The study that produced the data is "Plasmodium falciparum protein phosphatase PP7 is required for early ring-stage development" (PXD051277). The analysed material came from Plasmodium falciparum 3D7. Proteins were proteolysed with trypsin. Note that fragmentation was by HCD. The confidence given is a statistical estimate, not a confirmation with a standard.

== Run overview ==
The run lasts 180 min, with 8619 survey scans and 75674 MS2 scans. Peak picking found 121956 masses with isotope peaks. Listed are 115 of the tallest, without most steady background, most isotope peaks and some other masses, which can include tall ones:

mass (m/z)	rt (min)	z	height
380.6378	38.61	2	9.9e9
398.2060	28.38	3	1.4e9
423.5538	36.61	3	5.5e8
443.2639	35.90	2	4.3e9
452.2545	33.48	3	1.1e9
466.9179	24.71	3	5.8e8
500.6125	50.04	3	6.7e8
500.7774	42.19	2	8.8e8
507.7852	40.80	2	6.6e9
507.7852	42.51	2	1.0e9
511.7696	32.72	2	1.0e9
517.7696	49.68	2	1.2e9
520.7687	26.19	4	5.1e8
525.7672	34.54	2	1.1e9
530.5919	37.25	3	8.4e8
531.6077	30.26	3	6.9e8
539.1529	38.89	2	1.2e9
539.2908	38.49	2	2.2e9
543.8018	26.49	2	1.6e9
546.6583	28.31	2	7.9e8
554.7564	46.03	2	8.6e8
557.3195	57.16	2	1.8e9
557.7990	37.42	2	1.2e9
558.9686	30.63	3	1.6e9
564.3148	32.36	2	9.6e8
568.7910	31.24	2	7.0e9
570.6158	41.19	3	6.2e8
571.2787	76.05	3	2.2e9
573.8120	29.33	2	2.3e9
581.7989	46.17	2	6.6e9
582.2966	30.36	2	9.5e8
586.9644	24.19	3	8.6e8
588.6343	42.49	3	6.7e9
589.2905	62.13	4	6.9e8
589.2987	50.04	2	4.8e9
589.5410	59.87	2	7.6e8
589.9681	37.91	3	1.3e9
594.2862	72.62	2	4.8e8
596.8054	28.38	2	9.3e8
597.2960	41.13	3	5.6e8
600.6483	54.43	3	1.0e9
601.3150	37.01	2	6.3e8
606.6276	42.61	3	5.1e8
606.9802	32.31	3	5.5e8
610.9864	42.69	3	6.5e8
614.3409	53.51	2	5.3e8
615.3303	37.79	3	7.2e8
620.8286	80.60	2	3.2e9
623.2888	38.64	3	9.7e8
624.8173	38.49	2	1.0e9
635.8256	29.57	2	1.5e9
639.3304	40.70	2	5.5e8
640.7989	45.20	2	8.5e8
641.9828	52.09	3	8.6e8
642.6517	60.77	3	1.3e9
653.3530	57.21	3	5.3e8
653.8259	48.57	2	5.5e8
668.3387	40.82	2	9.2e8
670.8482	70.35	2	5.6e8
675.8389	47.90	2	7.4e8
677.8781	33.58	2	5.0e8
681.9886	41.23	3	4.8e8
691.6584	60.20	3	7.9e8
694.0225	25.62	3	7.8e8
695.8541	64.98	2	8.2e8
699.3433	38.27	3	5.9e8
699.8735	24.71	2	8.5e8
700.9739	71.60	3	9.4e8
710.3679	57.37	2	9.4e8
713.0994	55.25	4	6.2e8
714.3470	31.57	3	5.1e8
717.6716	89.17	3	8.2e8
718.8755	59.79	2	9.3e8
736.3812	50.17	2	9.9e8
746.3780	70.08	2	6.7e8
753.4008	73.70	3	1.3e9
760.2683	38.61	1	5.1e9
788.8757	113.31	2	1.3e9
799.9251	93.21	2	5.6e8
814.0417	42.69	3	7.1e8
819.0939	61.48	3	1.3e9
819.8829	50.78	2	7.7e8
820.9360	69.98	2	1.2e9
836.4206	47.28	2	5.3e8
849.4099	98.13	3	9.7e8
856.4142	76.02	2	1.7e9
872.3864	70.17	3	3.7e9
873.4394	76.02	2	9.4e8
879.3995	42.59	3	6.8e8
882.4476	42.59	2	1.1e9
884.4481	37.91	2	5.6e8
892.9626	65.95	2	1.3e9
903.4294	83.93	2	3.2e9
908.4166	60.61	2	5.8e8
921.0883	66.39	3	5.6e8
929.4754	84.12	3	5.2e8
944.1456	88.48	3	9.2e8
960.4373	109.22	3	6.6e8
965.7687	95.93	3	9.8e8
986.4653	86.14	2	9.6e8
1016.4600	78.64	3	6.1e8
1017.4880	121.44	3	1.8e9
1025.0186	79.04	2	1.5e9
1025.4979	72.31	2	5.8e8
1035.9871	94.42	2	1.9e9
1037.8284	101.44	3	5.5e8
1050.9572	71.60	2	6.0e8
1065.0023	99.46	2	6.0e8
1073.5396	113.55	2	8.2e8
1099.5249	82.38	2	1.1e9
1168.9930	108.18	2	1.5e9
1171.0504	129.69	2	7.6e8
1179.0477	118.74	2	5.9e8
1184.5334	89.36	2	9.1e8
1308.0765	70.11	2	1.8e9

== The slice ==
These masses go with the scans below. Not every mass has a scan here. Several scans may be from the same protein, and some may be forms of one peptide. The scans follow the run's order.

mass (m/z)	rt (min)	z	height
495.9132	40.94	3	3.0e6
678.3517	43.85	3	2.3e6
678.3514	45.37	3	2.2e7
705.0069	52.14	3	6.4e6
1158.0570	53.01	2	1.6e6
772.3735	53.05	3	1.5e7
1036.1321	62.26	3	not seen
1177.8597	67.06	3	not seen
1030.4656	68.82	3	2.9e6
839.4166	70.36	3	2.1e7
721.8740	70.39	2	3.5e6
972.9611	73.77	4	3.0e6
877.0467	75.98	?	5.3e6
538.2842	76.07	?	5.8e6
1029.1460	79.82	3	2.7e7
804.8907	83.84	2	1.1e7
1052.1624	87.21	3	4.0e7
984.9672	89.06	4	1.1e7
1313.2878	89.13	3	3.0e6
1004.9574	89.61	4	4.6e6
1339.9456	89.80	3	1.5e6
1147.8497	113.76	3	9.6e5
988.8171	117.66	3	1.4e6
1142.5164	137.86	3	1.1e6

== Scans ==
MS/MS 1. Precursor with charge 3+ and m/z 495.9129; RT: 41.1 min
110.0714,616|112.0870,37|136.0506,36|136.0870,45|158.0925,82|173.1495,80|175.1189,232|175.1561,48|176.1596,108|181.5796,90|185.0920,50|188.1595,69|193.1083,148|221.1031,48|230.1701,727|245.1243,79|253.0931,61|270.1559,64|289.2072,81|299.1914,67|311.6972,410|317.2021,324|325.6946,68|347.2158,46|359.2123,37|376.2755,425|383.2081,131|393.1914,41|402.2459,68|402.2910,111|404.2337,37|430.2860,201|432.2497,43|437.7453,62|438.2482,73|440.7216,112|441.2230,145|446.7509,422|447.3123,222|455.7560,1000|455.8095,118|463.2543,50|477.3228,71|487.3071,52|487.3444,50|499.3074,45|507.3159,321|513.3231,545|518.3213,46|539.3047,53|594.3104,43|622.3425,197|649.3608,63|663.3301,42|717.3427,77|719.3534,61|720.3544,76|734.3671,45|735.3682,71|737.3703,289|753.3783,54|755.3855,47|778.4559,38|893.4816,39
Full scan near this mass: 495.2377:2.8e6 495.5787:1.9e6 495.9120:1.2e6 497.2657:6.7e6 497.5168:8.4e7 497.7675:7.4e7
Peaks accounted for: 110.07 (imm(H)) | 230.17 (intact tag) | 289.21 (a1) | 317.20 (b1) | 325.69 (b4-98^2+) | 376.28 (y1) | 383.21 (b5-98^2+) | 402.29 (a2) | 430.29 (b2) | 440.72 (b6-98^2+) | 441.22 (b6-98^2+ M+1) | 507.32 (y2) | 513.32 (b3-98) | 622.34 (y3) | 719.35 (y4-18) | 720.35 (y4-18 M+1) | 737.37 (y4)
Possible peptides: {"[+229.1629]-SIT[+79.9663]HDDMK[+229.1629] at M+1": 0.99}
Source protein: Uncharacterized protein (PF3D7_1345400, A0A5K1K9F6)

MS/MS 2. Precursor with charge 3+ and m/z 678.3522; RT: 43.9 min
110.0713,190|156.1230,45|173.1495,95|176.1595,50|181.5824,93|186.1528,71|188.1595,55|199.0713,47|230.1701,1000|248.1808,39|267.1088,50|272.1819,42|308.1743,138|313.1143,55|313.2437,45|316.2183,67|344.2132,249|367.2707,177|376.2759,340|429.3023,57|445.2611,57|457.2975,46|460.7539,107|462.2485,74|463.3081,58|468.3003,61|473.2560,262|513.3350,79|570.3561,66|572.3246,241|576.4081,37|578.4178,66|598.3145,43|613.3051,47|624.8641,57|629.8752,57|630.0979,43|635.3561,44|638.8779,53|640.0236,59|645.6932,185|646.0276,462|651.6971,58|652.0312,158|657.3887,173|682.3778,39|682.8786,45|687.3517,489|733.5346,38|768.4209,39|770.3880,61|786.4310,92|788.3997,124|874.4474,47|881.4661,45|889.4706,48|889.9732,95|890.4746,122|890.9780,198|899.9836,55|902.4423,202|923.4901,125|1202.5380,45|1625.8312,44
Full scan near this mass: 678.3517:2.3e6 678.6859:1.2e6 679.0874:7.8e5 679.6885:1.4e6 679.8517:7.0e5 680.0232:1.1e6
Peaks accounted for: 230.17 (intact tag) | 316.22 (a1) | 344.21 (b1) | 367.27 (y2^2+) | 376.28 (y1) | 429.30 (a2) | 457.30 (b2) | 468.30 (y4^2+) | 572.32 (b3) | 624.86 (y7-98^2+) | 645.69 (parent-98^3+) | 682.38 (y8-98^2+) | 682.88 (y8-98^2+ M+1) | 687.35 (b4) | 733.53 (y2) | 770.39 (b5-18) | 788.40 (b5) | 1202.54 (b9-98)
Possible peptides: {"[+229.1629]-NIDDTET[+79.9663]SDK[+229.1629]K[+229.1629]": 0.90, "[+229.1629]-NIDDTETS[+79.9663]DK[+229.1629]K[+229.1629]": 0.05}
The peaks do not settle the modification site.
Source protein: Uncharacterized protein (PF3D7_1345400, A0A5K1K9F6)

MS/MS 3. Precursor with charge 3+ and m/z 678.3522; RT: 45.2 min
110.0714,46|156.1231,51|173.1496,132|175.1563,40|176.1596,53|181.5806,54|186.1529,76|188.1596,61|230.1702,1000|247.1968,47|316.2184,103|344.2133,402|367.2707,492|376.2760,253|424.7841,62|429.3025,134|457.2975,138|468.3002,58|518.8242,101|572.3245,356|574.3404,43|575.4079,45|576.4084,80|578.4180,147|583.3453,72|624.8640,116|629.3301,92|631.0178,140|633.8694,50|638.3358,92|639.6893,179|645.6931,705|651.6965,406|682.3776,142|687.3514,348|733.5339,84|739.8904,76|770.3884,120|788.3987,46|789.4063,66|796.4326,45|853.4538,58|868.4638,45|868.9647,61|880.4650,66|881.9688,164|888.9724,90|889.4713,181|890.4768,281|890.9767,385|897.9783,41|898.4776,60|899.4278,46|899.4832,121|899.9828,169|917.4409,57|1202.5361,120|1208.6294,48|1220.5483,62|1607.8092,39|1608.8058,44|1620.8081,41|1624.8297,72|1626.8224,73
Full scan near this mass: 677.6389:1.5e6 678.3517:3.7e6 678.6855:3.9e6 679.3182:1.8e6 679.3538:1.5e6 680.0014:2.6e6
Same precursor as scan 2. Recurring here: that scan's b2, b3, b4, b5, y1, y2, y2^2+ and y4^2+.
Peaks accounted for: 230.17 (intact tag) | 316.22 (a1) | 344.21 (b1) | 367.27 (y2^2+) | 376.28 (y1) | 424.78 (y3^2+) | 429.30 (a2) | 457.30 (b2) | 468.30 (y4^2+) | 572.32 (b3) | 574.34 (y6-98^2+) | 624.86 (y7-98^2+) | 645.69 (parent-98^3+) | 682.38 (y8-98^2+) | 687.35 (b4) | 733.53 (y2) | 739.89 (y9-98^2+) | 770.39 (b5-18) | 788.40 (b5) | 796.43 (y10-98^2+) | 899.43 (b6-18) | 917.44 (b6) | 1202.54 (b9-98)
Possible peptides: {"[+229.1629]-NIDDTET[+79.9663]SDK[+229.1629]K[+229.1629]": 0.60, "[+229.1629]-NIDDT[+79.9663]ETSDK[+229.1629]K[+229.1629]": 0.30, "[+229.1629]-NIDDTETS[+79.9663]DK[+229.1629]K[+229.1629]": 0.10}
The peaks do not settle the modification site.
Source protein: Uncharacterized protein (PF3D7_1345400, A0A5K1K9F6)

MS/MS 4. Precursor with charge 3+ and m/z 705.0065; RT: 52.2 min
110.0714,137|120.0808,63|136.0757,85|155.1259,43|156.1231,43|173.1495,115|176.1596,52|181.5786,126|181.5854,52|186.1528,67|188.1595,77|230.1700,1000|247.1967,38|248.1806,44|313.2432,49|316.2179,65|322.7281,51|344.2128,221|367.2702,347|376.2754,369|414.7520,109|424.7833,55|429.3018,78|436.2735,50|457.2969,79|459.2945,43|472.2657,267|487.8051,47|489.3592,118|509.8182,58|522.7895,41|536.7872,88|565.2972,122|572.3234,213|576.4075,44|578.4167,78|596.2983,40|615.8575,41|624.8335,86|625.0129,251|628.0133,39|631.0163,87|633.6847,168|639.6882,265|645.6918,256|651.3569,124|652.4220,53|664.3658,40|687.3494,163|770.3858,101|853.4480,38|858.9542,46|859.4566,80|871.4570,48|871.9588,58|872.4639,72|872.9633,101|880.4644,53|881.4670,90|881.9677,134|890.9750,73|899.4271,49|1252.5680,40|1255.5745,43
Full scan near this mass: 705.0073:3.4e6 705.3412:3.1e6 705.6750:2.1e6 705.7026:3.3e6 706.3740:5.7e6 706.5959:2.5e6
Relative to scan 2, this peptide measures about 79.96 Da heavier. Shared peaks include scan 2's b1, b2, b3, b4, y1 and y2^2+.
Peaks accounted for: 230.17 (intact tag) | 316.22 (a1) | 344.21 (b1) | 367.27 (y2^2+) | 376.28 (y1) | 424.78 (y3^2+) | 429.30 (a2) | 457.30 (b2) | 459.29 (y4-98^2+) | 509.82 (y5-98^2+) | 572.32 (b3) | 687.35 (b4) | 770.39 (b5-98) | 899.43 (b6-98)
Possible peptides: {"[+229.1629]-NIDDT[+79.9663]ETS[+79.9663]DK[+229.1629]K[+229.1629]": 0.90}
Source protein: Uncharacterized protein (PF3D7_1345400, A0A5K1K9F6)

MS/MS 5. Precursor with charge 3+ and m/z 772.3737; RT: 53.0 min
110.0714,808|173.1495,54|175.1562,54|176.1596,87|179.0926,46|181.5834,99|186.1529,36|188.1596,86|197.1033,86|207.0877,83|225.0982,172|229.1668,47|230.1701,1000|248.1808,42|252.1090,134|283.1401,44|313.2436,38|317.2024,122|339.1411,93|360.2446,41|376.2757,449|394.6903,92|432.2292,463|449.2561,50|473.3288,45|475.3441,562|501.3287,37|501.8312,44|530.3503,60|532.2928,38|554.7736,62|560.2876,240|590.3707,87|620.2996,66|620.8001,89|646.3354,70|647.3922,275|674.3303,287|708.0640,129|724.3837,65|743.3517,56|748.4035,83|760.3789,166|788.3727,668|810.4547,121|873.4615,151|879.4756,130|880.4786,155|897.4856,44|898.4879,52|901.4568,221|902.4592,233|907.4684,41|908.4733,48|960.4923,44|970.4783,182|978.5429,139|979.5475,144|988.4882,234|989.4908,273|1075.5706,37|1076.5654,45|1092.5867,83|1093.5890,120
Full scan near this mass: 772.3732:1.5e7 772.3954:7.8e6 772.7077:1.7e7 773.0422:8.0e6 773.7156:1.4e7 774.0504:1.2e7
Peaks accounted for: 110.07 (imm(H)) | 197.10 (internal-SH-28) | 207.09 (internal-SH-18) | 225.10 (internal-SH) | 230.17 (intact tag) | 252.11 (internal-HN) | 317.20 (b1) | 339.14 (internal-SHN) | 376.28 (y1) | 432.23 (b2) | 475.34 (y2) | 532.29 (a3) | 560.29 (b3) | 590.37 (y3) | 620.30 (b9^2+) | 620.80 (b9^2+ M+1) | 646.34 (a4) | 647.39 (y4) | 674.33 (b4) | 760.38 (a5) | 788.37 (b5) | 810.45 (y5) | 873.46 (a6) | 879.48 (y6-98) | 901.46 (b6) | 902.46 (b6 M+1) | 960.49 (a7) | 970.48 (b7-18) | 978.54 (y7-98) | 979.55 (y7-98 M+1) | 988.49 (b7) | 989.49 (b7 M+1) | 1092.59 (y8-98)
Possible peptides: {"[+229.1629]-SDQNNISHNVS[+79.9663]YGDVK[+229.1629]": 0.99}
Source protein: Uncharacterized protein (PF3D7_1345400, A0A5K1K9F6)

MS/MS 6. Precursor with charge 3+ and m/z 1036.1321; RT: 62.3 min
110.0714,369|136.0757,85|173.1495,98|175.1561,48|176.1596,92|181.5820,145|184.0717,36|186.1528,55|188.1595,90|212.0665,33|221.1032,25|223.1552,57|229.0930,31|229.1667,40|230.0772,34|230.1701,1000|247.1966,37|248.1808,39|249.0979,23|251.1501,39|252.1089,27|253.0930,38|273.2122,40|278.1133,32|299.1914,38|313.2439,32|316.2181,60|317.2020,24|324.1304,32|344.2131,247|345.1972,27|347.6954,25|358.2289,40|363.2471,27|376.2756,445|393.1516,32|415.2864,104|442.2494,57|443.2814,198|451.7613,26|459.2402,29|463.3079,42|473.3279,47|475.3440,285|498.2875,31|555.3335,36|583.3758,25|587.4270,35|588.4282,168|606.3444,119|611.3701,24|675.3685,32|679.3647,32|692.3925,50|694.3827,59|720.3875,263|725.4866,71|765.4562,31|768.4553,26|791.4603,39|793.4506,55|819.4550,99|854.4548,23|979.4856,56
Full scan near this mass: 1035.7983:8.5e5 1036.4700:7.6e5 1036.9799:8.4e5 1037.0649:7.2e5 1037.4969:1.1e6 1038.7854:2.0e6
Peaks accounted for: 110.07 (imm(H)) | 136.08 (imm(Y)) | 223.16 (internal-HI-28) | 229.09 (internal-NN) | 230.08 (internal-ND) | 230.17 (intact tag) | 251.15 (internal-HI) | 278.11 (internal-YN) | 316.22 (a1) | 324.13 (internal-GEH) | 344.21 (b1) | 363.25 (y4^2+) | 376.28 (y1) | 415.29 (a2) | 443.28 (b2) | 475.34 (y2) | 588.43 (y3) | 606.34 (b3) | 692.39 (a4) | 720.39 (b4) | 725.49 (y4) | 791.46 (a5) | 819.46 (b5) | 979.49 (b6)
Possible peptides: {"[+229.1629]-NVYNVC[+57.0215]S[+79.9663]ENNM[+15.9949]NDNNSGEHIVK[+229.1629] at M+1": 0.45, "[+229.1629]-NVYNVC[+57.0215]SENNM[+15.9949]NDNNS[+79.9663]GEHIVK[+229.1629] at M+1": 0.40}
The peaks do not settle the modification site.
Source protein: Uncharacterized protein (PF3D7_1345400, A0A5K1K9F6)

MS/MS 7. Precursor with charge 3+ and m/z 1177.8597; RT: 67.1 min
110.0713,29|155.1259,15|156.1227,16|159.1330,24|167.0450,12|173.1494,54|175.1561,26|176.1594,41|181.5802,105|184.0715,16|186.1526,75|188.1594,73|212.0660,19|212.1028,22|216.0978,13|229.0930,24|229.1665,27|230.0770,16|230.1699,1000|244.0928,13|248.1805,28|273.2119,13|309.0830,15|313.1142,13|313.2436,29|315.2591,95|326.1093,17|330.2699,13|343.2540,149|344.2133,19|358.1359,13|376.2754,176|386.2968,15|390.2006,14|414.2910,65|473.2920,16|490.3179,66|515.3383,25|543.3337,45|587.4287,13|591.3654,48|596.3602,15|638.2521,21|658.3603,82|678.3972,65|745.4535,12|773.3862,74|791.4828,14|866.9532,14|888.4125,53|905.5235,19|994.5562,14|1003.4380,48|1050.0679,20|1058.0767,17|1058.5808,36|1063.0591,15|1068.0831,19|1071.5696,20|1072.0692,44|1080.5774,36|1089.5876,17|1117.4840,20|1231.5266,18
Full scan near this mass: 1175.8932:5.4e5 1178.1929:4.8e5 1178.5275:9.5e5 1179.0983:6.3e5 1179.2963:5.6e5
Peaks accounted for: 230.17 (intact tag) | 315.26 (a1) | 343.25 (b1) | 358.14 (internal-NNE) | 376.28 (y1) | 386.30 (a2) | 414.29 (b2) | 473.29 (y2-17) | 490.32 (y2) | 515.34 (a3) | 543.33 (b3) | 591.37 (y3) | 658.36 (b4) | 678.40 (y4) | 773.39 (b5) | 791.48 (y5) | 888.41 (b6) | 905.52 (y6) | 1003.44 (b7) | 1117.48 (b8) | 1231.53 (b9)
Possible peptides: {"[+229.1629]-LAEDDDDNNNNNERFPNS[+79.9663]NENISTNK[+229.1629]": 0.99}
Source protein: Uncharacterized protein (PF3D7_1345400, A0A5K1K9F6)

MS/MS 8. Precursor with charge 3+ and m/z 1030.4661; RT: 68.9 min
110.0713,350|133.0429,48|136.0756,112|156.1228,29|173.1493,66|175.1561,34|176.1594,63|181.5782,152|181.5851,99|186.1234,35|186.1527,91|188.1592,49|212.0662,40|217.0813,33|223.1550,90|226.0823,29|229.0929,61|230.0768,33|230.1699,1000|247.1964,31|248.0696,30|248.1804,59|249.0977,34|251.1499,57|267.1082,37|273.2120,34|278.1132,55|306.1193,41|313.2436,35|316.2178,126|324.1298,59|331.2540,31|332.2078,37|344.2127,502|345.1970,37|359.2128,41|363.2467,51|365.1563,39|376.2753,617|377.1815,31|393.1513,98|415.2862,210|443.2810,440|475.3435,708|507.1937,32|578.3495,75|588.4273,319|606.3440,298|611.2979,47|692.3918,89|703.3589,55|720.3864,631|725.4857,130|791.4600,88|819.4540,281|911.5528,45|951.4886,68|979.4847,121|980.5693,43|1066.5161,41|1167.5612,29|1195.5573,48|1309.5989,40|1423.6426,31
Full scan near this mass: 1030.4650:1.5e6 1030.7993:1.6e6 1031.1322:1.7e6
Peaks accounted for: 110.07 (imm(H)) | 133.04 (imm(C(cam))) | 136.08 (imm(Y)) | 217.08 (internal-SE) | 223.16 (internal-HI-28) | 229.09 (internal-NN) | 230.08 (internal-ND) | 230.17 (intact tag) | 248.07 (internal-C[+57.0215]S) | 249.10 (internal-EH-18) | 251.15 (internal-HI) | 267.11 (internal-EH) | 278.11 (internal-YN) | 306.12 (internal-GEH-18) | 316.22 (a1) | 324.13 (internal-GEH) | 344.21 (b1) | 363.25 (y4^2+) | 376.28 (y1) | 377.18 (internal-VYN) | 415.29 (a2) | 443.28 (b2) | 475.34 (y2) | 578.35 (a3) | 588.43 (y3) | 606.34 (b3) | 692.39 (a4) | 703.36 (b4-17) | 720.39 (b4) | 725.49 (y4) | 791.46 (a5) | 819.45 (b5) | 911.55 (y6) | 951.49 (a6) | 979.48 (b6) | 980.57 (y7-98) | 1066.52 (b7) | 1167.56 (a8) | 1195.56 (b8) | 1309.60 (b9) | 1423.64 (b10)
Possible peptides: {"[+229.1629]-NVYNVC[+57.0215]SENNMNDNNS[+79.9663]GEHIVK[+229.1629]": 0.99}
Source protein: Uncharacterized protein (PF3D7_1345400, A0A5K1K9F6)

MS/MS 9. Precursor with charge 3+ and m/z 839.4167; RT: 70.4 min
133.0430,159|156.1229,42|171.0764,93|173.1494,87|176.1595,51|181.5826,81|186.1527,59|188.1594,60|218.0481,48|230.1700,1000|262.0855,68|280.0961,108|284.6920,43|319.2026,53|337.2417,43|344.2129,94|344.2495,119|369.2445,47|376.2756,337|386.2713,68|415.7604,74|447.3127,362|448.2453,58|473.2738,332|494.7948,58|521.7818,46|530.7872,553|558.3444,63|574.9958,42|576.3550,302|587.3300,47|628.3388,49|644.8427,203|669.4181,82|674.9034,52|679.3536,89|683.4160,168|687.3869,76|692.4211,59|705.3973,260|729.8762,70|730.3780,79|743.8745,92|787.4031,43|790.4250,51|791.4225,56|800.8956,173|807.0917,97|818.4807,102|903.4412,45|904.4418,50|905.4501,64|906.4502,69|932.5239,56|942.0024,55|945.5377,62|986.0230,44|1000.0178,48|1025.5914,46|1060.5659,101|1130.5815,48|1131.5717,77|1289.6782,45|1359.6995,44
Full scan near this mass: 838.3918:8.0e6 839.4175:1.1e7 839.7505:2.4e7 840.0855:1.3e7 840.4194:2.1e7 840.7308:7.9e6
Peaks accounted for: 230.17 (intact tag) | 344.21 (b1) | 376.28 (y1) | 415.76 (b3^2+) | 447.31 (y2) | 473.27 (b4^2+) | 521.78 (b5-18^2+) | 530.79 (b5^2+) | 558.34 (y3-18) | 576.36 (y3) | 587.33 (b6^2+) | 644.84 (b7^2+) | 679.35 (b8-98^2+) | 687.39 (y4-18) | 705.40 (y4) | 743.87 (b9-98^2+) | 800.90 (b10-98^2+) | 818.48 (y5) | 932.52 (y6) | 945.54 (b4) | 1060.57 (b5) | 1130.58 (y8-98)
Possible peptides: {"[+229.1629]-NK[+229.1629]EDDLDS[+79.9663]ENLEEAK[+229.1629]": 0.99}
Source protein: Uncharacterized protein (PF3D7_1345400, A0A5K1K9F6)

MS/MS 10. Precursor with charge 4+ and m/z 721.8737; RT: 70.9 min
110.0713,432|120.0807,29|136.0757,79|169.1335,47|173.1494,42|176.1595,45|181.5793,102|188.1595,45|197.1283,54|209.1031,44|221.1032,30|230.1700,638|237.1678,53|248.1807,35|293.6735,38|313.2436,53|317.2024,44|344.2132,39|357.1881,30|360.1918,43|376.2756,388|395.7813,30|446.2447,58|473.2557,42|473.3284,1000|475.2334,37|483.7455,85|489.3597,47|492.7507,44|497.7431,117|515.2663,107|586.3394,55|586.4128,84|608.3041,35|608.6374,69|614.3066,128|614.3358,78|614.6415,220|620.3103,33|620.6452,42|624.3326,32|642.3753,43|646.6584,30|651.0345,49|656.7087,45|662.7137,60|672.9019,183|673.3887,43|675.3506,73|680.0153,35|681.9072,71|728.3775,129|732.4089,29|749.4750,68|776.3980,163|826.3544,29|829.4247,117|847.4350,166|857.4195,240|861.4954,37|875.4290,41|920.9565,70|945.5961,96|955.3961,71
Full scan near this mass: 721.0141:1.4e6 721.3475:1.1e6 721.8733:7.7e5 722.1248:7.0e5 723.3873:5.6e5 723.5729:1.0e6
Peaks accounted for: 110.07 (imm(H)) | 136.08 (imm(Y)) | 169.13 (internal-PV-28) | 197.13 (internal-PV) | 209.10 (internal-HA) | 230.17 (intact tag) | 237.17 (y2^2+) | 317.20 (b1) | 360.19 (internal-PVY) | 376.28 (y1) | 446.24 (b2) | 473.33 (y2) | 497.74 (b7-98^2+) | 515.27 (b3-98) | 586.41 (y3) | 614.34 (b4-98) | 675.35 (internal-SK[+229.1629]DD) | 728.38 (b5-98) | 749.48 (y4) | 826.35 (b5) | 857.42 (b6-98) | 920.96 (b13-98^2+) | 945.60 (y6) | 955.40 (b6)
Possible peptides: {"[+229.1629]-SES[+79.9663]VNEHATSK[+229.1629]DDPVYIPK[+229.1629] at M+1": 0.90}
Source protein: phosphatidate phosphatase (PF3D7_0303200, O77317)

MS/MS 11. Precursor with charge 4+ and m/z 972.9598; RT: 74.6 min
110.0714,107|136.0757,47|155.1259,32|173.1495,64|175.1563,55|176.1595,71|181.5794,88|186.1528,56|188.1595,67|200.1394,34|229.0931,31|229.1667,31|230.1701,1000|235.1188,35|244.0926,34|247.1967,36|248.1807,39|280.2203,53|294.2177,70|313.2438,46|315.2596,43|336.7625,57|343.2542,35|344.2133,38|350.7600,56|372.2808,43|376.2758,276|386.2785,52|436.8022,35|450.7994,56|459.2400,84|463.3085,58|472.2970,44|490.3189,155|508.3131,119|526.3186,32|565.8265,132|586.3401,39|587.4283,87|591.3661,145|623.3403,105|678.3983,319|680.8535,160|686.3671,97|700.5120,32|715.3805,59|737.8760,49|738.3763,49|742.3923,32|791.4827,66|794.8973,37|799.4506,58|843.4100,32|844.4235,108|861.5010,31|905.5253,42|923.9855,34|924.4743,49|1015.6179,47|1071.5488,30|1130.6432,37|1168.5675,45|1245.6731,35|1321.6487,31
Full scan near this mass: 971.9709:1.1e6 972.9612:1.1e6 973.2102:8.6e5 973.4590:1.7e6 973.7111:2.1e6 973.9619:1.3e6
Compared with scan 7, the neutral mass is about 357.25 Da heavier. Shared peaks include that scan's y1, y2, y3, y4, y5 and y6. Shifted by that mass: scan 7's b1 to 700.51 (b2 here), b4 to 1015.62 (b5 here), b5 to 1130.64 (b6 here), b6 to 1245.67 (b7 here).
Peaks accounted for: 229.09 (internal-NN) | 230.17 (intact tag) | 244.09 (internal-NE) | 294.22 (b1^2+) | 350.76 (b2^2+) | 376.28 (y1) | 386.28 (b3^2+) | 450.80 (b4^2+) | 490.32 (y2) | 508.31 (b5^2+) | 565.83 (b6^2+) | 587.43 (b1) | 591.37 (y3) | 623.34 (b7^2+) | 678.40 (y4) | 680.85 (b8^2+) | 700.51 (b2) | 737.88 (b9^2+) | 738.38 (b9^2+ M+1) | 791.48 (y5) | 794.90 (b10^2+) | 843.41 (b11-17^2+) | 905.53 (y6) | 1015.62 (b5) | 1130.64 (b6) | 1245.67 (b7)
Possible peptides: {"[+229.1629]-K[+229.1629]LAEDDDDNNNNNERFPNS[+79.9663]NENISTNK[+229.1629]": 0.99}
Source protein: Uncharacterized protein (PF3D7_1345400, A0A5K1K9F6)

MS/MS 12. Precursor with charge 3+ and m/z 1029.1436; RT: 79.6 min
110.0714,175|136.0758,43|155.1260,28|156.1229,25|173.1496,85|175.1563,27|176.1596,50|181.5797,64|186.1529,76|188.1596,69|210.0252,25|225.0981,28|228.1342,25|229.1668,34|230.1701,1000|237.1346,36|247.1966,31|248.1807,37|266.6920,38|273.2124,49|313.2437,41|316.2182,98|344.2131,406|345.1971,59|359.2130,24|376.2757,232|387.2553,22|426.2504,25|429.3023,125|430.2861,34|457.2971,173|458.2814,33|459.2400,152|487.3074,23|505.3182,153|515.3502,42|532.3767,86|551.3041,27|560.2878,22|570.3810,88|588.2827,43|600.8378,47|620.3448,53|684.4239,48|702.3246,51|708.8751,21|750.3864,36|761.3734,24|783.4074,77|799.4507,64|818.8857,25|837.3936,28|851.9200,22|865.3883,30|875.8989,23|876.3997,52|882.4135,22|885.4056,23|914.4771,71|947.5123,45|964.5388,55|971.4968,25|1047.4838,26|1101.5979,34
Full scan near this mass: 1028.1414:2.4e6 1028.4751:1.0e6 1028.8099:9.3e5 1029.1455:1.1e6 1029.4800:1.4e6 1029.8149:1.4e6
Peaks accounted for: 136.08 (imm(Y)) | 230.17 (intact tag) | 316.22 (a1) | 344.21 (b1) | 376.28 (y1) | 459.24 (b2) | 487.31 (y2-18) | 505.32 (y2) | 560.29 (a3) | 588.28 (b3) | 620.34 (y3) | 702.32 (b4) | 783.41 (y4) | 837.39 (a5) | 865.39 (b5) | 875.90 (b11-98^2+) | 876.40 (y17^3+)
Possible peptides: {"[+229.1629]-NDENYK[+229.1629]NS[+79.9663]DDDINNIYDEK[+229.1629]": 0.98}
Source protein: Uncharacterized protein (PF3D7_1345400, A0A5K1K9F6)

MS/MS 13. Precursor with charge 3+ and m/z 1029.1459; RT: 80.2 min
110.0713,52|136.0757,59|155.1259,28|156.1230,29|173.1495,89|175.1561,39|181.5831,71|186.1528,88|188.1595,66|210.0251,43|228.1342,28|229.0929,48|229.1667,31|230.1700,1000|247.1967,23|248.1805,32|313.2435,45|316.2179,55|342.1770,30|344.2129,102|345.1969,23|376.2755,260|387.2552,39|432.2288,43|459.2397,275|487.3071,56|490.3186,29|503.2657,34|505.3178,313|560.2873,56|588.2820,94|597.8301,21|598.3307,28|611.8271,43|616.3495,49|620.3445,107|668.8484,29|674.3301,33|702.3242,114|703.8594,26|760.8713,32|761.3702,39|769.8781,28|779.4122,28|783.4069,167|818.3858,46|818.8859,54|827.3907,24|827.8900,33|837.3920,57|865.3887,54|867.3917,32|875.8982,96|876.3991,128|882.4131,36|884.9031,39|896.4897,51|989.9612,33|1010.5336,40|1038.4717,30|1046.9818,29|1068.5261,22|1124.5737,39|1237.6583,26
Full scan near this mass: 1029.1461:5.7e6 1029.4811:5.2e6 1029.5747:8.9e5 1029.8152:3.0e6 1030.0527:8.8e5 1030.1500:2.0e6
The same precursor as scan 12. Recurring here: scan 12's b3, b4, b5, y1, y2, y3, y4 and y17^3+.
Peaks accounted for: 136.08 (imm(Y)) | 228.13 (internal-IN) | 229.09 (internal-NN) | 230.17 (intact tag) | 316.22 (a1) | 342.18 (internal-INN) | 344.21 (b1) | 376.28 (y1) | 459.24 (b2) | 487.31 (y2-18) | 505.32 (y2) | 560.29 (a3) | 588.28 (b3) | 611.83 (b6^2+) | 620.34 (y3) | 668.85 (b7^2+) | 674.33 (a4) | 702.32 (b4) | 760.87 (b9-98^2+) | 761.37 (b9-98^2+ M+1) | 783.41 (y4) | 818.39 (b10-98^2+) | 818.89 (b10-98^2+ M+1) | 837.39 (a5) | 865.39 (b5) | 875.90 (b11-98^2+) | 876.40 (y17^3+) | 896.49 (y5) | 1010.53 (y6) | 1124.57 (y7) | 1237.66 (y8)
Possible peptides: {"[+229.1629]-NDENYK[+229.1629]NS[+79.9663]DDDINNIYDEK[+229.1629]": 0.99}
Source protein: Uncharacterized protein (PF3D7_1345400, A0A5K1K9F6)

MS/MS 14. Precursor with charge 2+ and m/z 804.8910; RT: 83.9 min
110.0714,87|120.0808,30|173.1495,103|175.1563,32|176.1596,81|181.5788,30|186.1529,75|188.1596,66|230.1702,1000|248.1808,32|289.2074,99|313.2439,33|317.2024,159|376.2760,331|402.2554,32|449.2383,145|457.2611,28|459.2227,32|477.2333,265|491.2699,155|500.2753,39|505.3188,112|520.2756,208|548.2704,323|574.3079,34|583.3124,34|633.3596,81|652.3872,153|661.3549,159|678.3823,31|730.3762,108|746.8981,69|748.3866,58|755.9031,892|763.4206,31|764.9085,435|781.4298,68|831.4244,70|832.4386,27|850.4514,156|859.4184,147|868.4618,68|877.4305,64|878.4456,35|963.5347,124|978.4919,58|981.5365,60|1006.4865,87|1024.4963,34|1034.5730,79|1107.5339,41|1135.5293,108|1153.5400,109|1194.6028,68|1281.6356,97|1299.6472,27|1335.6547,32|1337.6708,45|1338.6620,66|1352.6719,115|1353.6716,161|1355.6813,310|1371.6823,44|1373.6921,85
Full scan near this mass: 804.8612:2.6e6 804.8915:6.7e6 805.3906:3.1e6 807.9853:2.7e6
Peaks accounted for: 120.08 (imm(F)) | 230.17 (intact tag) | 289.21 (a1) | 317.20 (b1) | 376.28 (y1) | 449.24 (a2) | 459.22 (b2-18) | 477.23 (b2) | 505.32 (y2) | 520.28 (a3) | 548.27 (b3) | 633.36 (a4) | 652.39 (y3) | 661.35 (b4) | 730.38 (b5-98) | 755.90 (parent-98^2+) | 763.42 (y4-18) | 781.43 (y4) | 850.45 (y5-98) | 859.42 (b6-98) | 963.53 (y6-98) | 1006.49 (b7-98) | 1034.57 (y7-98) | 1135.53 (b8-98) | 1194.60 (y8-98)
Possible peptides: {"[+229.1629]-SC[+57.0215]AIS[+79.9663]EFEK[+229.1629]": 0.99}
Source protein: Uncharacterized protein (PF3D7_1345400, A0A5K1K9F6)

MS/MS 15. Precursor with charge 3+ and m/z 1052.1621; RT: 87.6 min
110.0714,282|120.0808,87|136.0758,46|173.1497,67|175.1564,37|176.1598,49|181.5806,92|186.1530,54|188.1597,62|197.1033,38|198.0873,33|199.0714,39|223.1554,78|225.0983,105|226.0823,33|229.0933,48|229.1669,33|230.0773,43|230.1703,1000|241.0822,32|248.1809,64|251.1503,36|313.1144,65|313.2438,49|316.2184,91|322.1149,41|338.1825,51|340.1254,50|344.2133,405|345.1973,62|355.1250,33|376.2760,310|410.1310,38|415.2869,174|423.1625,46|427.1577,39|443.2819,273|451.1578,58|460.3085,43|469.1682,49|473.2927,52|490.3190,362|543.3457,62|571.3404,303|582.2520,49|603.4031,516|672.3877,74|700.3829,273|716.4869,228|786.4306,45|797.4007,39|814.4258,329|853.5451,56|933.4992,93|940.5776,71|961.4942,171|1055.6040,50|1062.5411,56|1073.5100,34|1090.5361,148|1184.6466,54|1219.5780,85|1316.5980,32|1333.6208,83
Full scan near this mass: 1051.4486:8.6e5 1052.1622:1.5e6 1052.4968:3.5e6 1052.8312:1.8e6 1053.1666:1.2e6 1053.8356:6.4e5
Peaks accounted for: 110.07 (imm(H)) | 120.08 (imm(F)) | 197.10 (internal-SH-28) | 223.16 (internal-HI-28) | 225.10 (internal-SH) | 229.09 (internal-NN) | 230.08 (internal-DN) | 230.17 (intact tag) | 251.15 (internal-HI) | 316.22 (a1) | 322.11 (internal-DSH-18) | 338.18 (internal-SHI) | 340.13 (internal-DSH) | 344.21 (b1) | 376.28 (y1) | 415.29 (a2) | 443.28 (b2) | 469.17 (internal-EDSH) | 473.29 (y2-17) | 490.32 (y2) | 543.35 (a3) | 571.34 (b3) | 603.40 (y3) | 672.39 (a4) | 700.38 (b4) | 716.49 (y4) | 786.43 (a5) | 797.40 (b5-17) | 814.43 (b5) | 853.55 (y5) | 933.50 (a6) | 940.58 (y6) | 961.49 (b6) | 1055.60 (y7) | 1062.54 (a7) | 1073.51 (b7-17) | 1090.54 (b7) | 1184.65 (y8) | 1219.58 (b8) | 1316.60 (b9-17) | 1333.62 (b9)
Possible peptides: {"[+229.1629]-NVQENFEENT[+79.9663]DNNIEDSHILNK[+229.1629]": 0.99}
Source protein: Uncharacterized protein (PF3D7_1345400, A0A5K1K9F6)

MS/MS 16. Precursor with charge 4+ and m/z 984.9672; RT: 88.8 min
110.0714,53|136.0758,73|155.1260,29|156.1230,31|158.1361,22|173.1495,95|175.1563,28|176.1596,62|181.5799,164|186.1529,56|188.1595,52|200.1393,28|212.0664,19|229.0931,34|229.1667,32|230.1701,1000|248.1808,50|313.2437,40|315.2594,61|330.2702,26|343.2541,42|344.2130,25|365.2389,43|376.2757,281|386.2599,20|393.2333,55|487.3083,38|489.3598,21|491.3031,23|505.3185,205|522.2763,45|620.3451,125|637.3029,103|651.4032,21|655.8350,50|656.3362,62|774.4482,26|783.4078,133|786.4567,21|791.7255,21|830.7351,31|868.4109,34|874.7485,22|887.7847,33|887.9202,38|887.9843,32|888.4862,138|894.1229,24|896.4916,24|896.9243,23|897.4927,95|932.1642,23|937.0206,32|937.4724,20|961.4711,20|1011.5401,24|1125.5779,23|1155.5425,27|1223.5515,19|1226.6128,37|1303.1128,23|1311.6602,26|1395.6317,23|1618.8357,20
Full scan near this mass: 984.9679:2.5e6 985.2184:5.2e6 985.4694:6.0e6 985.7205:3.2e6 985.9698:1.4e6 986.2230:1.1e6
Compared with scan 13, the neutral mass is about 851.42 Da heavier. Recurring here: that scan's y1, y2, y3, y4 and y5.
Peaks accounted for: 136.08 (imm(Y)) | 230.17 (intact tag) | 365.24 (a1) | 376.28 (y1) | 393.23 (b1) | 487.31 (y2-18) | 505.32 (y2) | 522.28 (b2) | 620.35 (y3) | 637.30 (b3) | 655.84 (b7^2+) | 656.34 (b7^2+ M+1) | 783.41 (y4) | 896.49 (y5)
Possible peptides: {"[+229.1629]-YEDSK[+229.1629]NDENYK[+229.1629]NS[+79.9663]DDDINNIYDEK[+229.1629]": 0.55, "[+229.1629]-YEDSK[+229.1629]NDENY[+79.9663]K[+229.1629]NSDDDINNIYDEK[+229.1629]": 0.30}
The peaks do not settle the modification site.
Source protein: Uncharacterized protein (PF3D7_1345400, A0A5K1K9F6)

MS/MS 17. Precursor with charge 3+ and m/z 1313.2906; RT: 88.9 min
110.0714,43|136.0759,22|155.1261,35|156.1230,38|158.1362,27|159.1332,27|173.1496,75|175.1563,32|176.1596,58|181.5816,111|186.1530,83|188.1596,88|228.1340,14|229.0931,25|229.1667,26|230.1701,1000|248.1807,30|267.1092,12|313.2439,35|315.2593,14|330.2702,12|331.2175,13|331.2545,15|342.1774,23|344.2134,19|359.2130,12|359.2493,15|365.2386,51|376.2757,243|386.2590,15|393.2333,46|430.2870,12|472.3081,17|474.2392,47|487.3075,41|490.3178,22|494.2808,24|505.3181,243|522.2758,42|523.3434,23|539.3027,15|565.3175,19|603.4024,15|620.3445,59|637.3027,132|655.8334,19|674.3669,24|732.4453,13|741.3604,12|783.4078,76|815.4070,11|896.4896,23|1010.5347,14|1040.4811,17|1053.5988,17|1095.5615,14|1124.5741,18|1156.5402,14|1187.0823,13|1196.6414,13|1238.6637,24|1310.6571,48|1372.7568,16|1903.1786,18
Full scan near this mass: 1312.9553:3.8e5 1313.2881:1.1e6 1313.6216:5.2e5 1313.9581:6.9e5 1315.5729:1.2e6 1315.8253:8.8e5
Peaks accounted for: 136.08 (imm(Y)) | 230.17 (intact tag) | 342.18 (internal-INN) | 359.25 (y1-17) | 365.24 (a1) | 376.28 (y1) | 393.23 (b1) | 487.31 (y2-18) | 494.28 (a2) | 505.32 (y2) | 522.28 (b2) | 620.34 (y3) | 637.30 (b3) | 655.83 (b7^2+) | 674.37 (internal-DSK[+229.1629]N) | 783.41 (y4) | 896.49 (y5) | 1010.53 (y6) | 1124.57 (y7) | 1310.66 (b7)
Possible peptides: {"[+229.1629]-YEDSK[+229.1629]NDENYK[+229.1629]NS[+79.9663]DDDINNIYDEK[+229.1629] at M+1": 0.55, "[+229.1629]-YEDSK[+229.1629]NDENY[+79.9663]K[+229.1629]NSDDDINNIYDEK[+229.1629] at M+1": 0.30}
The peaks do not settle the modification site.
Source protein: Uncharacterized protein (PF3D7_1345400, A0A5K1K9F6)

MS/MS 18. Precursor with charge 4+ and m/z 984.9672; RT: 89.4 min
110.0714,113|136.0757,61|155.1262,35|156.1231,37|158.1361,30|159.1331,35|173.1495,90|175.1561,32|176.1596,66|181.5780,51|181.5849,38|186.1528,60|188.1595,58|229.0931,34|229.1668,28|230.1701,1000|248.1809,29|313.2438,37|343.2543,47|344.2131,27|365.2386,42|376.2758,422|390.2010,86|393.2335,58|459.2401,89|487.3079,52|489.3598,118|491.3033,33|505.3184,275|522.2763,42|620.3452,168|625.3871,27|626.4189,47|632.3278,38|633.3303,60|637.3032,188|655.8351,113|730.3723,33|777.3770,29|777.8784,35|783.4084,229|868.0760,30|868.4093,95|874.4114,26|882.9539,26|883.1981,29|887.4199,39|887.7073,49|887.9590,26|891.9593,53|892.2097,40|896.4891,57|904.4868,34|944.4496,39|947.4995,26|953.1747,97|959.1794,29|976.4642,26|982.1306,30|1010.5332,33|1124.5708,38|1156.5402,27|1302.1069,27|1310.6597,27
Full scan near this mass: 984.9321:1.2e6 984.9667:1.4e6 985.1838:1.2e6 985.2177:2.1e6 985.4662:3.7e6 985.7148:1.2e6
Against scan 13, the neutral mass is about 851.42 Da heavier. The peaks in common include scan 13's y1, y2, y3, y4, y5, y6 and y7. Shifted by that mass: scan 13's b2 to 1310.66 (b7 here).
Peaks accounted for: 136.08 (imm(Y)) | 230.17 (intact tag) | 365.24 (a1) | 376.28 (y1) | 393.23 (b1) | 487.31 (y2-18) | 505.32 (y2) | 522.28 (b2) | 620.35 (y3) | 637.30 (b3) | 655.84 (b7^2+) | 777.38 (b9^2+) | 777.88 (b9^2+ M+1) | 783.41 (y4) | 896.49 (y5) | 1010.53 (y6) | 1124.57 (y7) | 1310.66 (b7)
Possible peptides: {"[+229.1629]-YEDSK[+229.1629]NDENYK[+229.1629]NS[+79.9663]DDDINNIYDEK[+229.1629]": 0.80, "[+229.1629]-YEDSK[+229.1629]NDENY[+79.9663]K[+229.1629]NSDDDINNIYDEK[+229.1629]": 0.15}
The peaks do not settle the modification site.
Source protein: Uncharacterized protein (PF3D7_1345400, A0A5K1K9F6)

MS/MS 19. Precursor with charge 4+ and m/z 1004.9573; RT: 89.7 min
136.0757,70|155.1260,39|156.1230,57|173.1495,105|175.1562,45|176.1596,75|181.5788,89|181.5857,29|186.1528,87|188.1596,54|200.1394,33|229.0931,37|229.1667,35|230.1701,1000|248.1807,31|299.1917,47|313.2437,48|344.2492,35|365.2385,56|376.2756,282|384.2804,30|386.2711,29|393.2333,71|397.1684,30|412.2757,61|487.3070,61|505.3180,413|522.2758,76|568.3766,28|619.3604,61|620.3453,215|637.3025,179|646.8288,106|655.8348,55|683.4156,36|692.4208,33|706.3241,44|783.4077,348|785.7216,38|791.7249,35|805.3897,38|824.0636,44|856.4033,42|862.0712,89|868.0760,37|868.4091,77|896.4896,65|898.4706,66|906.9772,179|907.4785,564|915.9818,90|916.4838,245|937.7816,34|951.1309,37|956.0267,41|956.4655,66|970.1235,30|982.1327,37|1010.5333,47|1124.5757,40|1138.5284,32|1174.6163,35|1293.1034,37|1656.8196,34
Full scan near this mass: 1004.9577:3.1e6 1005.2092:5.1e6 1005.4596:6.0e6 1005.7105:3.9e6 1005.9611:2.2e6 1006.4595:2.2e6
Against scan 13, the neutral mass is about 931.38 Da heavier. The peaks in common include that scan's y1, y2, y3, y4, y5, y6 and y7.
Peaks accounted for: 136.08 (imm(Y)) | 230.17 (intact tag) | 365.24 (a1) | 376.28 (y1) | 393.23 (b1) | 487.31 (y2-18) | 505.32 (y2) | 522.28 (b2) | 620.35 (y3) | 637.30 (b3) | 646.83 (b7-98^2+) | 706.32 (b4-98) | 783.41 (y4) | 896.49 (y5) | 1010.53 (y6) | 1124.58 (y7)
Possible peptides: {"[+229.1629]-YEDS[+79.9663]K[+229.1629]NDENYK[+229.1629]NS[+79.9663]DDDINNIYDEK[+229.1629]": 0.55, "[+229.1629]-YEDS[+79.9663]K[+229.1629]NDENY[+79.9663]K[+229.1629]NSDDDINNIYDEK[+229.1629]": 0.30, "[+229.1629]-YEDSK[+229.1629]NDENY[+79.9663]K[+229.1629]NS[+79.9663]DDDINNIYDEK[+229.1629]": 0.10}
The peaks do not settle the modification site.
Source protein: Uncharacterized protein (PF3D7_1345400, A0A5K1K9F6)

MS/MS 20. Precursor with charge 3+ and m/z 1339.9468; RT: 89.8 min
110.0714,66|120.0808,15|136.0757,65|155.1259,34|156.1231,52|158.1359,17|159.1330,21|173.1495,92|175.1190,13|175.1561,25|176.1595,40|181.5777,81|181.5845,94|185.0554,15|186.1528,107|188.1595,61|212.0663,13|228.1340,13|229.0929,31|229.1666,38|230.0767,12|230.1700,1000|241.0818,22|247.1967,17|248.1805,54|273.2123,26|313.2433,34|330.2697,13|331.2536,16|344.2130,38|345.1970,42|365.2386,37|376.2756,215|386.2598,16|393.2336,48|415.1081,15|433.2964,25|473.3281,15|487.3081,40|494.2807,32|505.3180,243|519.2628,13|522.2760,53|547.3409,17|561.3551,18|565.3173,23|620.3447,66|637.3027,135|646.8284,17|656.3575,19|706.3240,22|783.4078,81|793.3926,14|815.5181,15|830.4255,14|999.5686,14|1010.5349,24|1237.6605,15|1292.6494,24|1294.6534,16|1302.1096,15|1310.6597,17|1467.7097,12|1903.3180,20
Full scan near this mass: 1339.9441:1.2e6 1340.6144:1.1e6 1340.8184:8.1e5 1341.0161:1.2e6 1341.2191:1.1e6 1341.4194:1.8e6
Peaks accounted for: 136.08 (imm(Y)) | 230.17 (intact tag) | 365.24 (a1) | 376.28 (y1) | 393.23 (b1) | 487.31 (y2-18) | 494.28 (a2) | 505.32 (y2) | 522.28 (b2) | 620.34 (y3) | 637.30 (b3) | 646.83 (b7-98^2+) | 706.32 (b4-98) | 783.41 (y4) | 1010.53 (y6) | 1237.66 (y8) | 1292.65 (b7-98) | 1467.71 (y10)
Possible peptides: {"[+229.1629]-YEDS[+79.9663]K[+229.1629]NDENYK[+229.1629]NS[+79.9663]DDDINNIYDEK[+229.1629] at M+1": 0.55, "[+229.1629]-YEDS[+79.9663]K[+229.1629]NDENY[+79.9663]K[+229.1629]NSDDDINNIYDEK[+229.1629] at M+1": 0.30, "[+229.1629]-YEDSK[+229.1629]NDENY[+79.9663]K[+229.1629]NS[+79.9663]DDDINNIYDEK[+229.1629] at M+1": 0.10}
The peaks do not settle the modification site.
Source protein: Uncharacterized protein (PF3D7_1345400, A0A5K1K9F6)

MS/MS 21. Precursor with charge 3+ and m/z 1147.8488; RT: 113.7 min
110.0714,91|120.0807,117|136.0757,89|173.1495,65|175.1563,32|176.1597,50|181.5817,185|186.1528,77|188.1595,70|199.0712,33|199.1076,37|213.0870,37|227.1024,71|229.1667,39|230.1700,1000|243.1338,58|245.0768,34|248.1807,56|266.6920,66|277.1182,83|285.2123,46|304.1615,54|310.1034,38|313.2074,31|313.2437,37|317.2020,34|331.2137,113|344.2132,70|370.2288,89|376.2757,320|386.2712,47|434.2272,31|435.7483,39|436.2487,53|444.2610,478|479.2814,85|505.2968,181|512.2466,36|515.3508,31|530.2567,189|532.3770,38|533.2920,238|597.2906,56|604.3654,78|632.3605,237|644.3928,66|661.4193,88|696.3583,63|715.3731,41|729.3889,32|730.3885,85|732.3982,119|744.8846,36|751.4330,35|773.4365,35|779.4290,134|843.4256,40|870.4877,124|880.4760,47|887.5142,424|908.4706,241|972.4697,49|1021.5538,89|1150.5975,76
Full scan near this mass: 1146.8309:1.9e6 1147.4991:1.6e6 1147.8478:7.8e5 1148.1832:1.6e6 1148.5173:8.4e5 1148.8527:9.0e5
Peaks accounted for: 120.08 (imm(F)) | 136.08 (imm(Y)) | 230.17 (intact tag) | 266.69 (y2^2+) | 331.21 (y3^2+) | 370.23 (b2-64) | 376.28 (y1) | 434.23 (b2) | 435.75 (y5-17^2+) | 444.26 (y5^2+) | 512.25 (internal-PEER) | 515.35 (y2-17) | 532.38 (y2) | 533.29 (b3-64) | 597.29 (b3) | 632.36 (b4-64) | 644.39 (y3-17) | 661.42 (y3) | 696.36 (b4) | 773.44 (y4-17) | 779.43 (b5-64) | 843.43 (b5) | 870.49 (y5-17) | 887.51 (y5) | 908.47 (b6-64) | 972.47 (b6) | 1021.55 (b7-64) | 1150.60 (b8-64)
Possible peptides: {"[+229.1629]-M[+15.9949]GYVFELEAEES[+79.9663]EDENLEDPEERK[+229.1629]": 0.90}
Source protein: Uncharacterized protein (PF3D7_1345400, A0A5K1K9F6)

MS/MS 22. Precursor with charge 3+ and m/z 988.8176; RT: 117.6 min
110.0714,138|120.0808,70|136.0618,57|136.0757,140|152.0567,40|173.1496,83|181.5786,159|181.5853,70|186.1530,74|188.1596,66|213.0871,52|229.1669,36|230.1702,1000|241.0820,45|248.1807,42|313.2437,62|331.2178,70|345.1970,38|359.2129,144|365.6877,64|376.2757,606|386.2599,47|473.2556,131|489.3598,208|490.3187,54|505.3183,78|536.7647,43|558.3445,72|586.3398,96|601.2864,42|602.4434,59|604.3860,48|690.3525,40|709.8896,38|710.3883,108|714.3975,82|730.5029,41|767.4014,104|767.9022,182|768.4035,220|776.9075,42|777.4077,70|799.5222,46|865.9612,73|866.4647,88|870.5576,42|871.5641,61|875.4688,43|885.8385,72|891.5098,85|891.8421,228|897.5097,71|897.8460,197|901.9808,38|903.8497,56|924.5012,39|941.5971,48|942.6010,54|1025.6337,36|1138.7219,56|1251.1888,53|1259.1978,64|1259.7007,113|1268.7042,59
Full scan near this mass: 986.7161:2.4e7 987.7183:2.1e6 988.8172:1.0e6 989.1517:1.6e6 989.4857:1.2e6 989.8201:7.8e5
Peaks accounted for: 136.08 (imm(Y)) | 230.17 (intact tag) | 331.22 (a1) | 359.21 (b1) | 376.28 (y1) | 473.26 (b2) | 489.36 (y2) | 558.34 (a3) | 586.34 (b3) | 602.44 (y3) | 709.89 (b8-98^2+) | 714.40 (b4) | 730.50 (y4) | 767.40 (b9-98^2+) | 767.90 (b9-98^2+ M+1) | 768.40 (b9-98^2+ M+2) | 799.52 (y5-98) | 870.56 (y6-98) | 941.60 (y7-98) | 942.60 (y7-98 M+1)
Possible peptides: {"[+229.1629]-ENIQYK[+229.1629]S[+79.9663]DDIT[+79.9663]AAS[+79.9663]QIIK[+229.1629]": 0.95}
Source protein: Uncharacterized protein (PF3D7_1345400, A0A5K1K9F6)

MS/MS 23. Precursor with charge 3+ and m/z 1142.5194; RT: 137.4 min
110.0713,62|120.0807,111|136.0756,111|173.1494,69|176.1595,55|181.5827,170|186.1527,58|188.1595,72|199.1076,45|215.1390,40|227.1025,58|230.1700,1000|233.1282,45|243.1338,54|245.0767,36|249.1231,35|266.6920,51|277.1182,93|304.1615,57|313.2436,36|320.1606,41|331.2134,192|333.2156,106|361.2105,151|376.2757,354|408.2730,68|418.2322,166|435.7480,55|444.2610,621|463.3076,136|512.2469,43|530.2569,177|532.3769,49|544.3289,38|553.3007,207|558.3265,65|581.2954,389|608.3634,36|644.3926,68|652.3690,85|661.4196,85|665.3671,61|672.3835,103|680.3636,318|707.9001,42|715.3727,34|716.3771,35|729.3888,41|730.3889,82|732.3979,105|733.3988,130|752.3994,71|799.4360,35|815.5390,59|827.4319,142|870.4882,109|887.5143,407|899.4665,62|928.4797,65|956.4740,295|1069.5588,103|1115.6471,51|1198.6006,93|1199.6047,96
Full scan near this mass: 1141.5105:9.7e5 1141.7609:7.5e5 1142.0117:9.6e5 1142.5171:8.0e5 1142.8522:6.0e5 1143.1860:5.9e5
Relative to scan 21, this peptide measures about 15.99 Da lighter. Shared peaks include that scan's y1, y2, y2^2+, y3, y3^2+, y5 and y5^2+. Moved by the same mass: scan 21's b2 to 418.23, b3 to 581.30, b4 to 680.36, b5 to 827.43, b6 to 956.47.
Peaks accounted for: 120.08 (imm(F)) | 136.08 (imm(Y)) | 199.11 (internal-PE-28) | 215.14 (internal-EL-28) | 227.10 (internal-PE) | 230.17 (intact tag) | 243.13 (internal-EL) | 245.08 (internal-ED) | 249.12 (internal-FE-28) | 266.69 (y2^2+) | 277.12 (internal-FE) | 320.16 (internal-GYV) | 331.21 (y3^2+) | 333.22 (a1) | 361.21 (b1) | 376.28 (y1) | 418.23 (b2) | 435.75 (y5-17^2+) | 444.26 (y5^2+) | 512.25 (internal-PEER) | 532.38 (y2) | 553.30 (a3) | 581.30 (b3) | 644.39 (y3-17) | 652.37 (a4) | 661.42 (y3) | 680.36 (b4) | 799.44 (a5) | 827.43 (b5) | 870.49 (y5-17) | 887.51 (y5) | 928.48 (a6) | 956.47 (b6) | 1069.56 (b7) | 1198.60 (b8) | 1199.60 (b8 M+1)
Possible peptides: {"[+229.1629]-MGYVFELEAEES[+79.9663]EDENLEDPEERK[+229.1629]": 0.99}
Source protein: Uncharacterized protein (PF3D7_1345400, A0A5K1K9F6)

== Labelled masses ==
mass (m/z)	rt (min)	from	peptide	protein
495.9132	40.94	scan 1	[+229.1629]-SIT[+79.9663]HDDMK[+229.1629] at M+1	Uncharacterized protein (A0A5K1K9F6)
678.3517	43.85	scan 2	[+229.1629]-NIDDTET[+79.9663]SDK[+229.1629]K[+229.1629] (site uncertain)	Uncharacterized protein (A0A5K1K9F6)
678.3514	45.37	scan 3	[+229.1629]-NIDDTET[+79.9663]SDK[+229.1629]K[+229.1629] (site uncertain)	Uncharacterized protein (A0A5K1K9F6)
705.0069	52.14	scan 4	[+229.1629]-NIDDT[+79.9663]ETS[+79.9663]DK[+229.1629]K[+229.1629]	Uncharacterized protein (A0A5K1K9F6)
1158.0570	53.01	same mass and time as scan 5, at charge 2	[+229.1629]-SDQNNISHNVS[+79.9663]YGDVK[+229.1629]	Uncharacterized protein (A0A5K1K9F6)
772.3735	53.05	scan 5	[+229.1629]-SDQNNISHNVS[+79.9663]YGDVK[+229.1629]	Uncharacterized protein (A0A5K1K9F6)
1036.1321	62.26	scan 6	[+229.1629]-NVYNVC[+57.0215]S[+79.9663]ENNM[+15.9949]NDNNSGEHIVK[+229.1629] at M+1 (site uncertain)	Uncharacterized protein (A0A5K1K9F6)
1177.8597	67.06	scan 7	[+229.1629]-LAEDDDDNNNNNERFPNS[+79.9663]NENISTNK[+229.1629]	Uncharacterized protein (A0A5K1K9F6)
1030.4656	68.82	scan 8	[+229.1629]-NVYNVC[+57.0215]SENNMNDNNS[+79.9663]GEHIVK[+229.1629]	Uncharacterized protein (A0A5K1K9F6)
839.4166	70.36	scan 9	[+229.1629]-NK[+229.1629]EDDLDS[+79.9663]ENLEEAK[+229.1629]	Uncharacterized protein (A0A5K1K9F6)
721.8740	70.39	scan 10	[+229.1629]-SES[+79.9663]VNEHATSK[+229.1629]DDPVYIPK[+229.1629] at M+1	phosphatidate phosphatase (O77317)
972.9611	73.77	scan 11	[+229.1629]-K[+229.1629]LAEDDDDNNNNNERFPNS[+79.9663]NENISTNK[+229.1629]	Uncharacterized protein (A0A5K1K9F6)
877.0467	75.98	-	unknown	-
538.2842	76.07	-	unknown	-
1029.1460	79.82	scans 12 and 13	[+229.1629]-NDENYK[+229.1629]NS[+79.9663]DDDINNIYDEK[+229.1629]	Uncharacterized protein (A0A5K1K9F6)
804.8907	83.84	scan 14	[+229.1629]-SC[+57.0215]AIS[+79.9663]EFEK[+229.1629]	Uncharacterized protein (A0A5K1K9F6)
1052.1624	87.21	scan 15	[+229.1629]-NVQENFEENT[+79.9663]DNNIEDSHILNK[+229.1629]	Uncharacterized protein (A0A5K1K9F6)
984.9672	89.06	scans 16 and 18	[+229.1629]-YEDSK[+229.1629]NDENYK[+229.1629]NS[+79.9663]DDDINNIYDEK[+229.1629] (site uncertain)	Uncharacterized protein (A0A5K1K9F6)
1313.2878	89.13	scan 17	[+229.1629]-YEDSK[+229.1629]NDENYK[+229.1629]NS[+79.9663]DDDINNIYDEK[+229.1629] at M+1 (site uncertain)	Uncharacterized protein (A0A5K1K9F6)
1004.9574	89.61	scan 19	[+229.1629]-YEDS[+79.9663]K[+229.1629]NDENYK[+229.1629]NS[+79.9663]DDDINNIYDEK[+229.1629] (site uncertain)	Uncharacterized protein (A0A5K1K9F6)
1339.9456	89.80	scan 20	[+229.1629]-YEDS[+79.9663]K[+229.1629]NDENYK[+229.1629]NS[+79.9663]DDDINNIYDEK[+229.1629] at M+1 (site uncertain)	Uncharacterized protein (A0A5K1K9F6)
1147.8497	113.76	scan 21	[+229.1629]-M[+15.9949]GYVFELEAEES[+79.9663]EDENLEDPEERK[+229.1629]	Uncharacterized protein (A0A5K1K9F6)
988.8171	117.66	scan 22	[+229.1629]-ENIQYK[+229.1629]S[+79.9663]DDIT[+79.9663]AAS[+79.9663]QIIK[+229.1629]	Uncharacterized protein (A0A5K1K9F6)
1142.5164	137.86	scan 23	[+229.1629]-MGYVFELEAEES[+79.9663]EDENLEDPEERK[+229.1629]	Uncharacterized protein (A0A5K1K9F6)

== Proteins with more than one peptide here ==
- Scans 1, 2, 3, 4, 5, 6, 7, 8, 9, 11, 12, 13, 14, 15, 16, 17, 18, 19, 20, 21, 22 and 23: 13 peptides of Uncharacterized protein (PF3D7_1345400, A0A5K1K9F6). These scans cover residues 50-89, 116-142, 217-240, 644-654, 850-858, 947-962, 982-989, 1024-1045, 1133-1147 and 1164-1187 of its 1474 residues.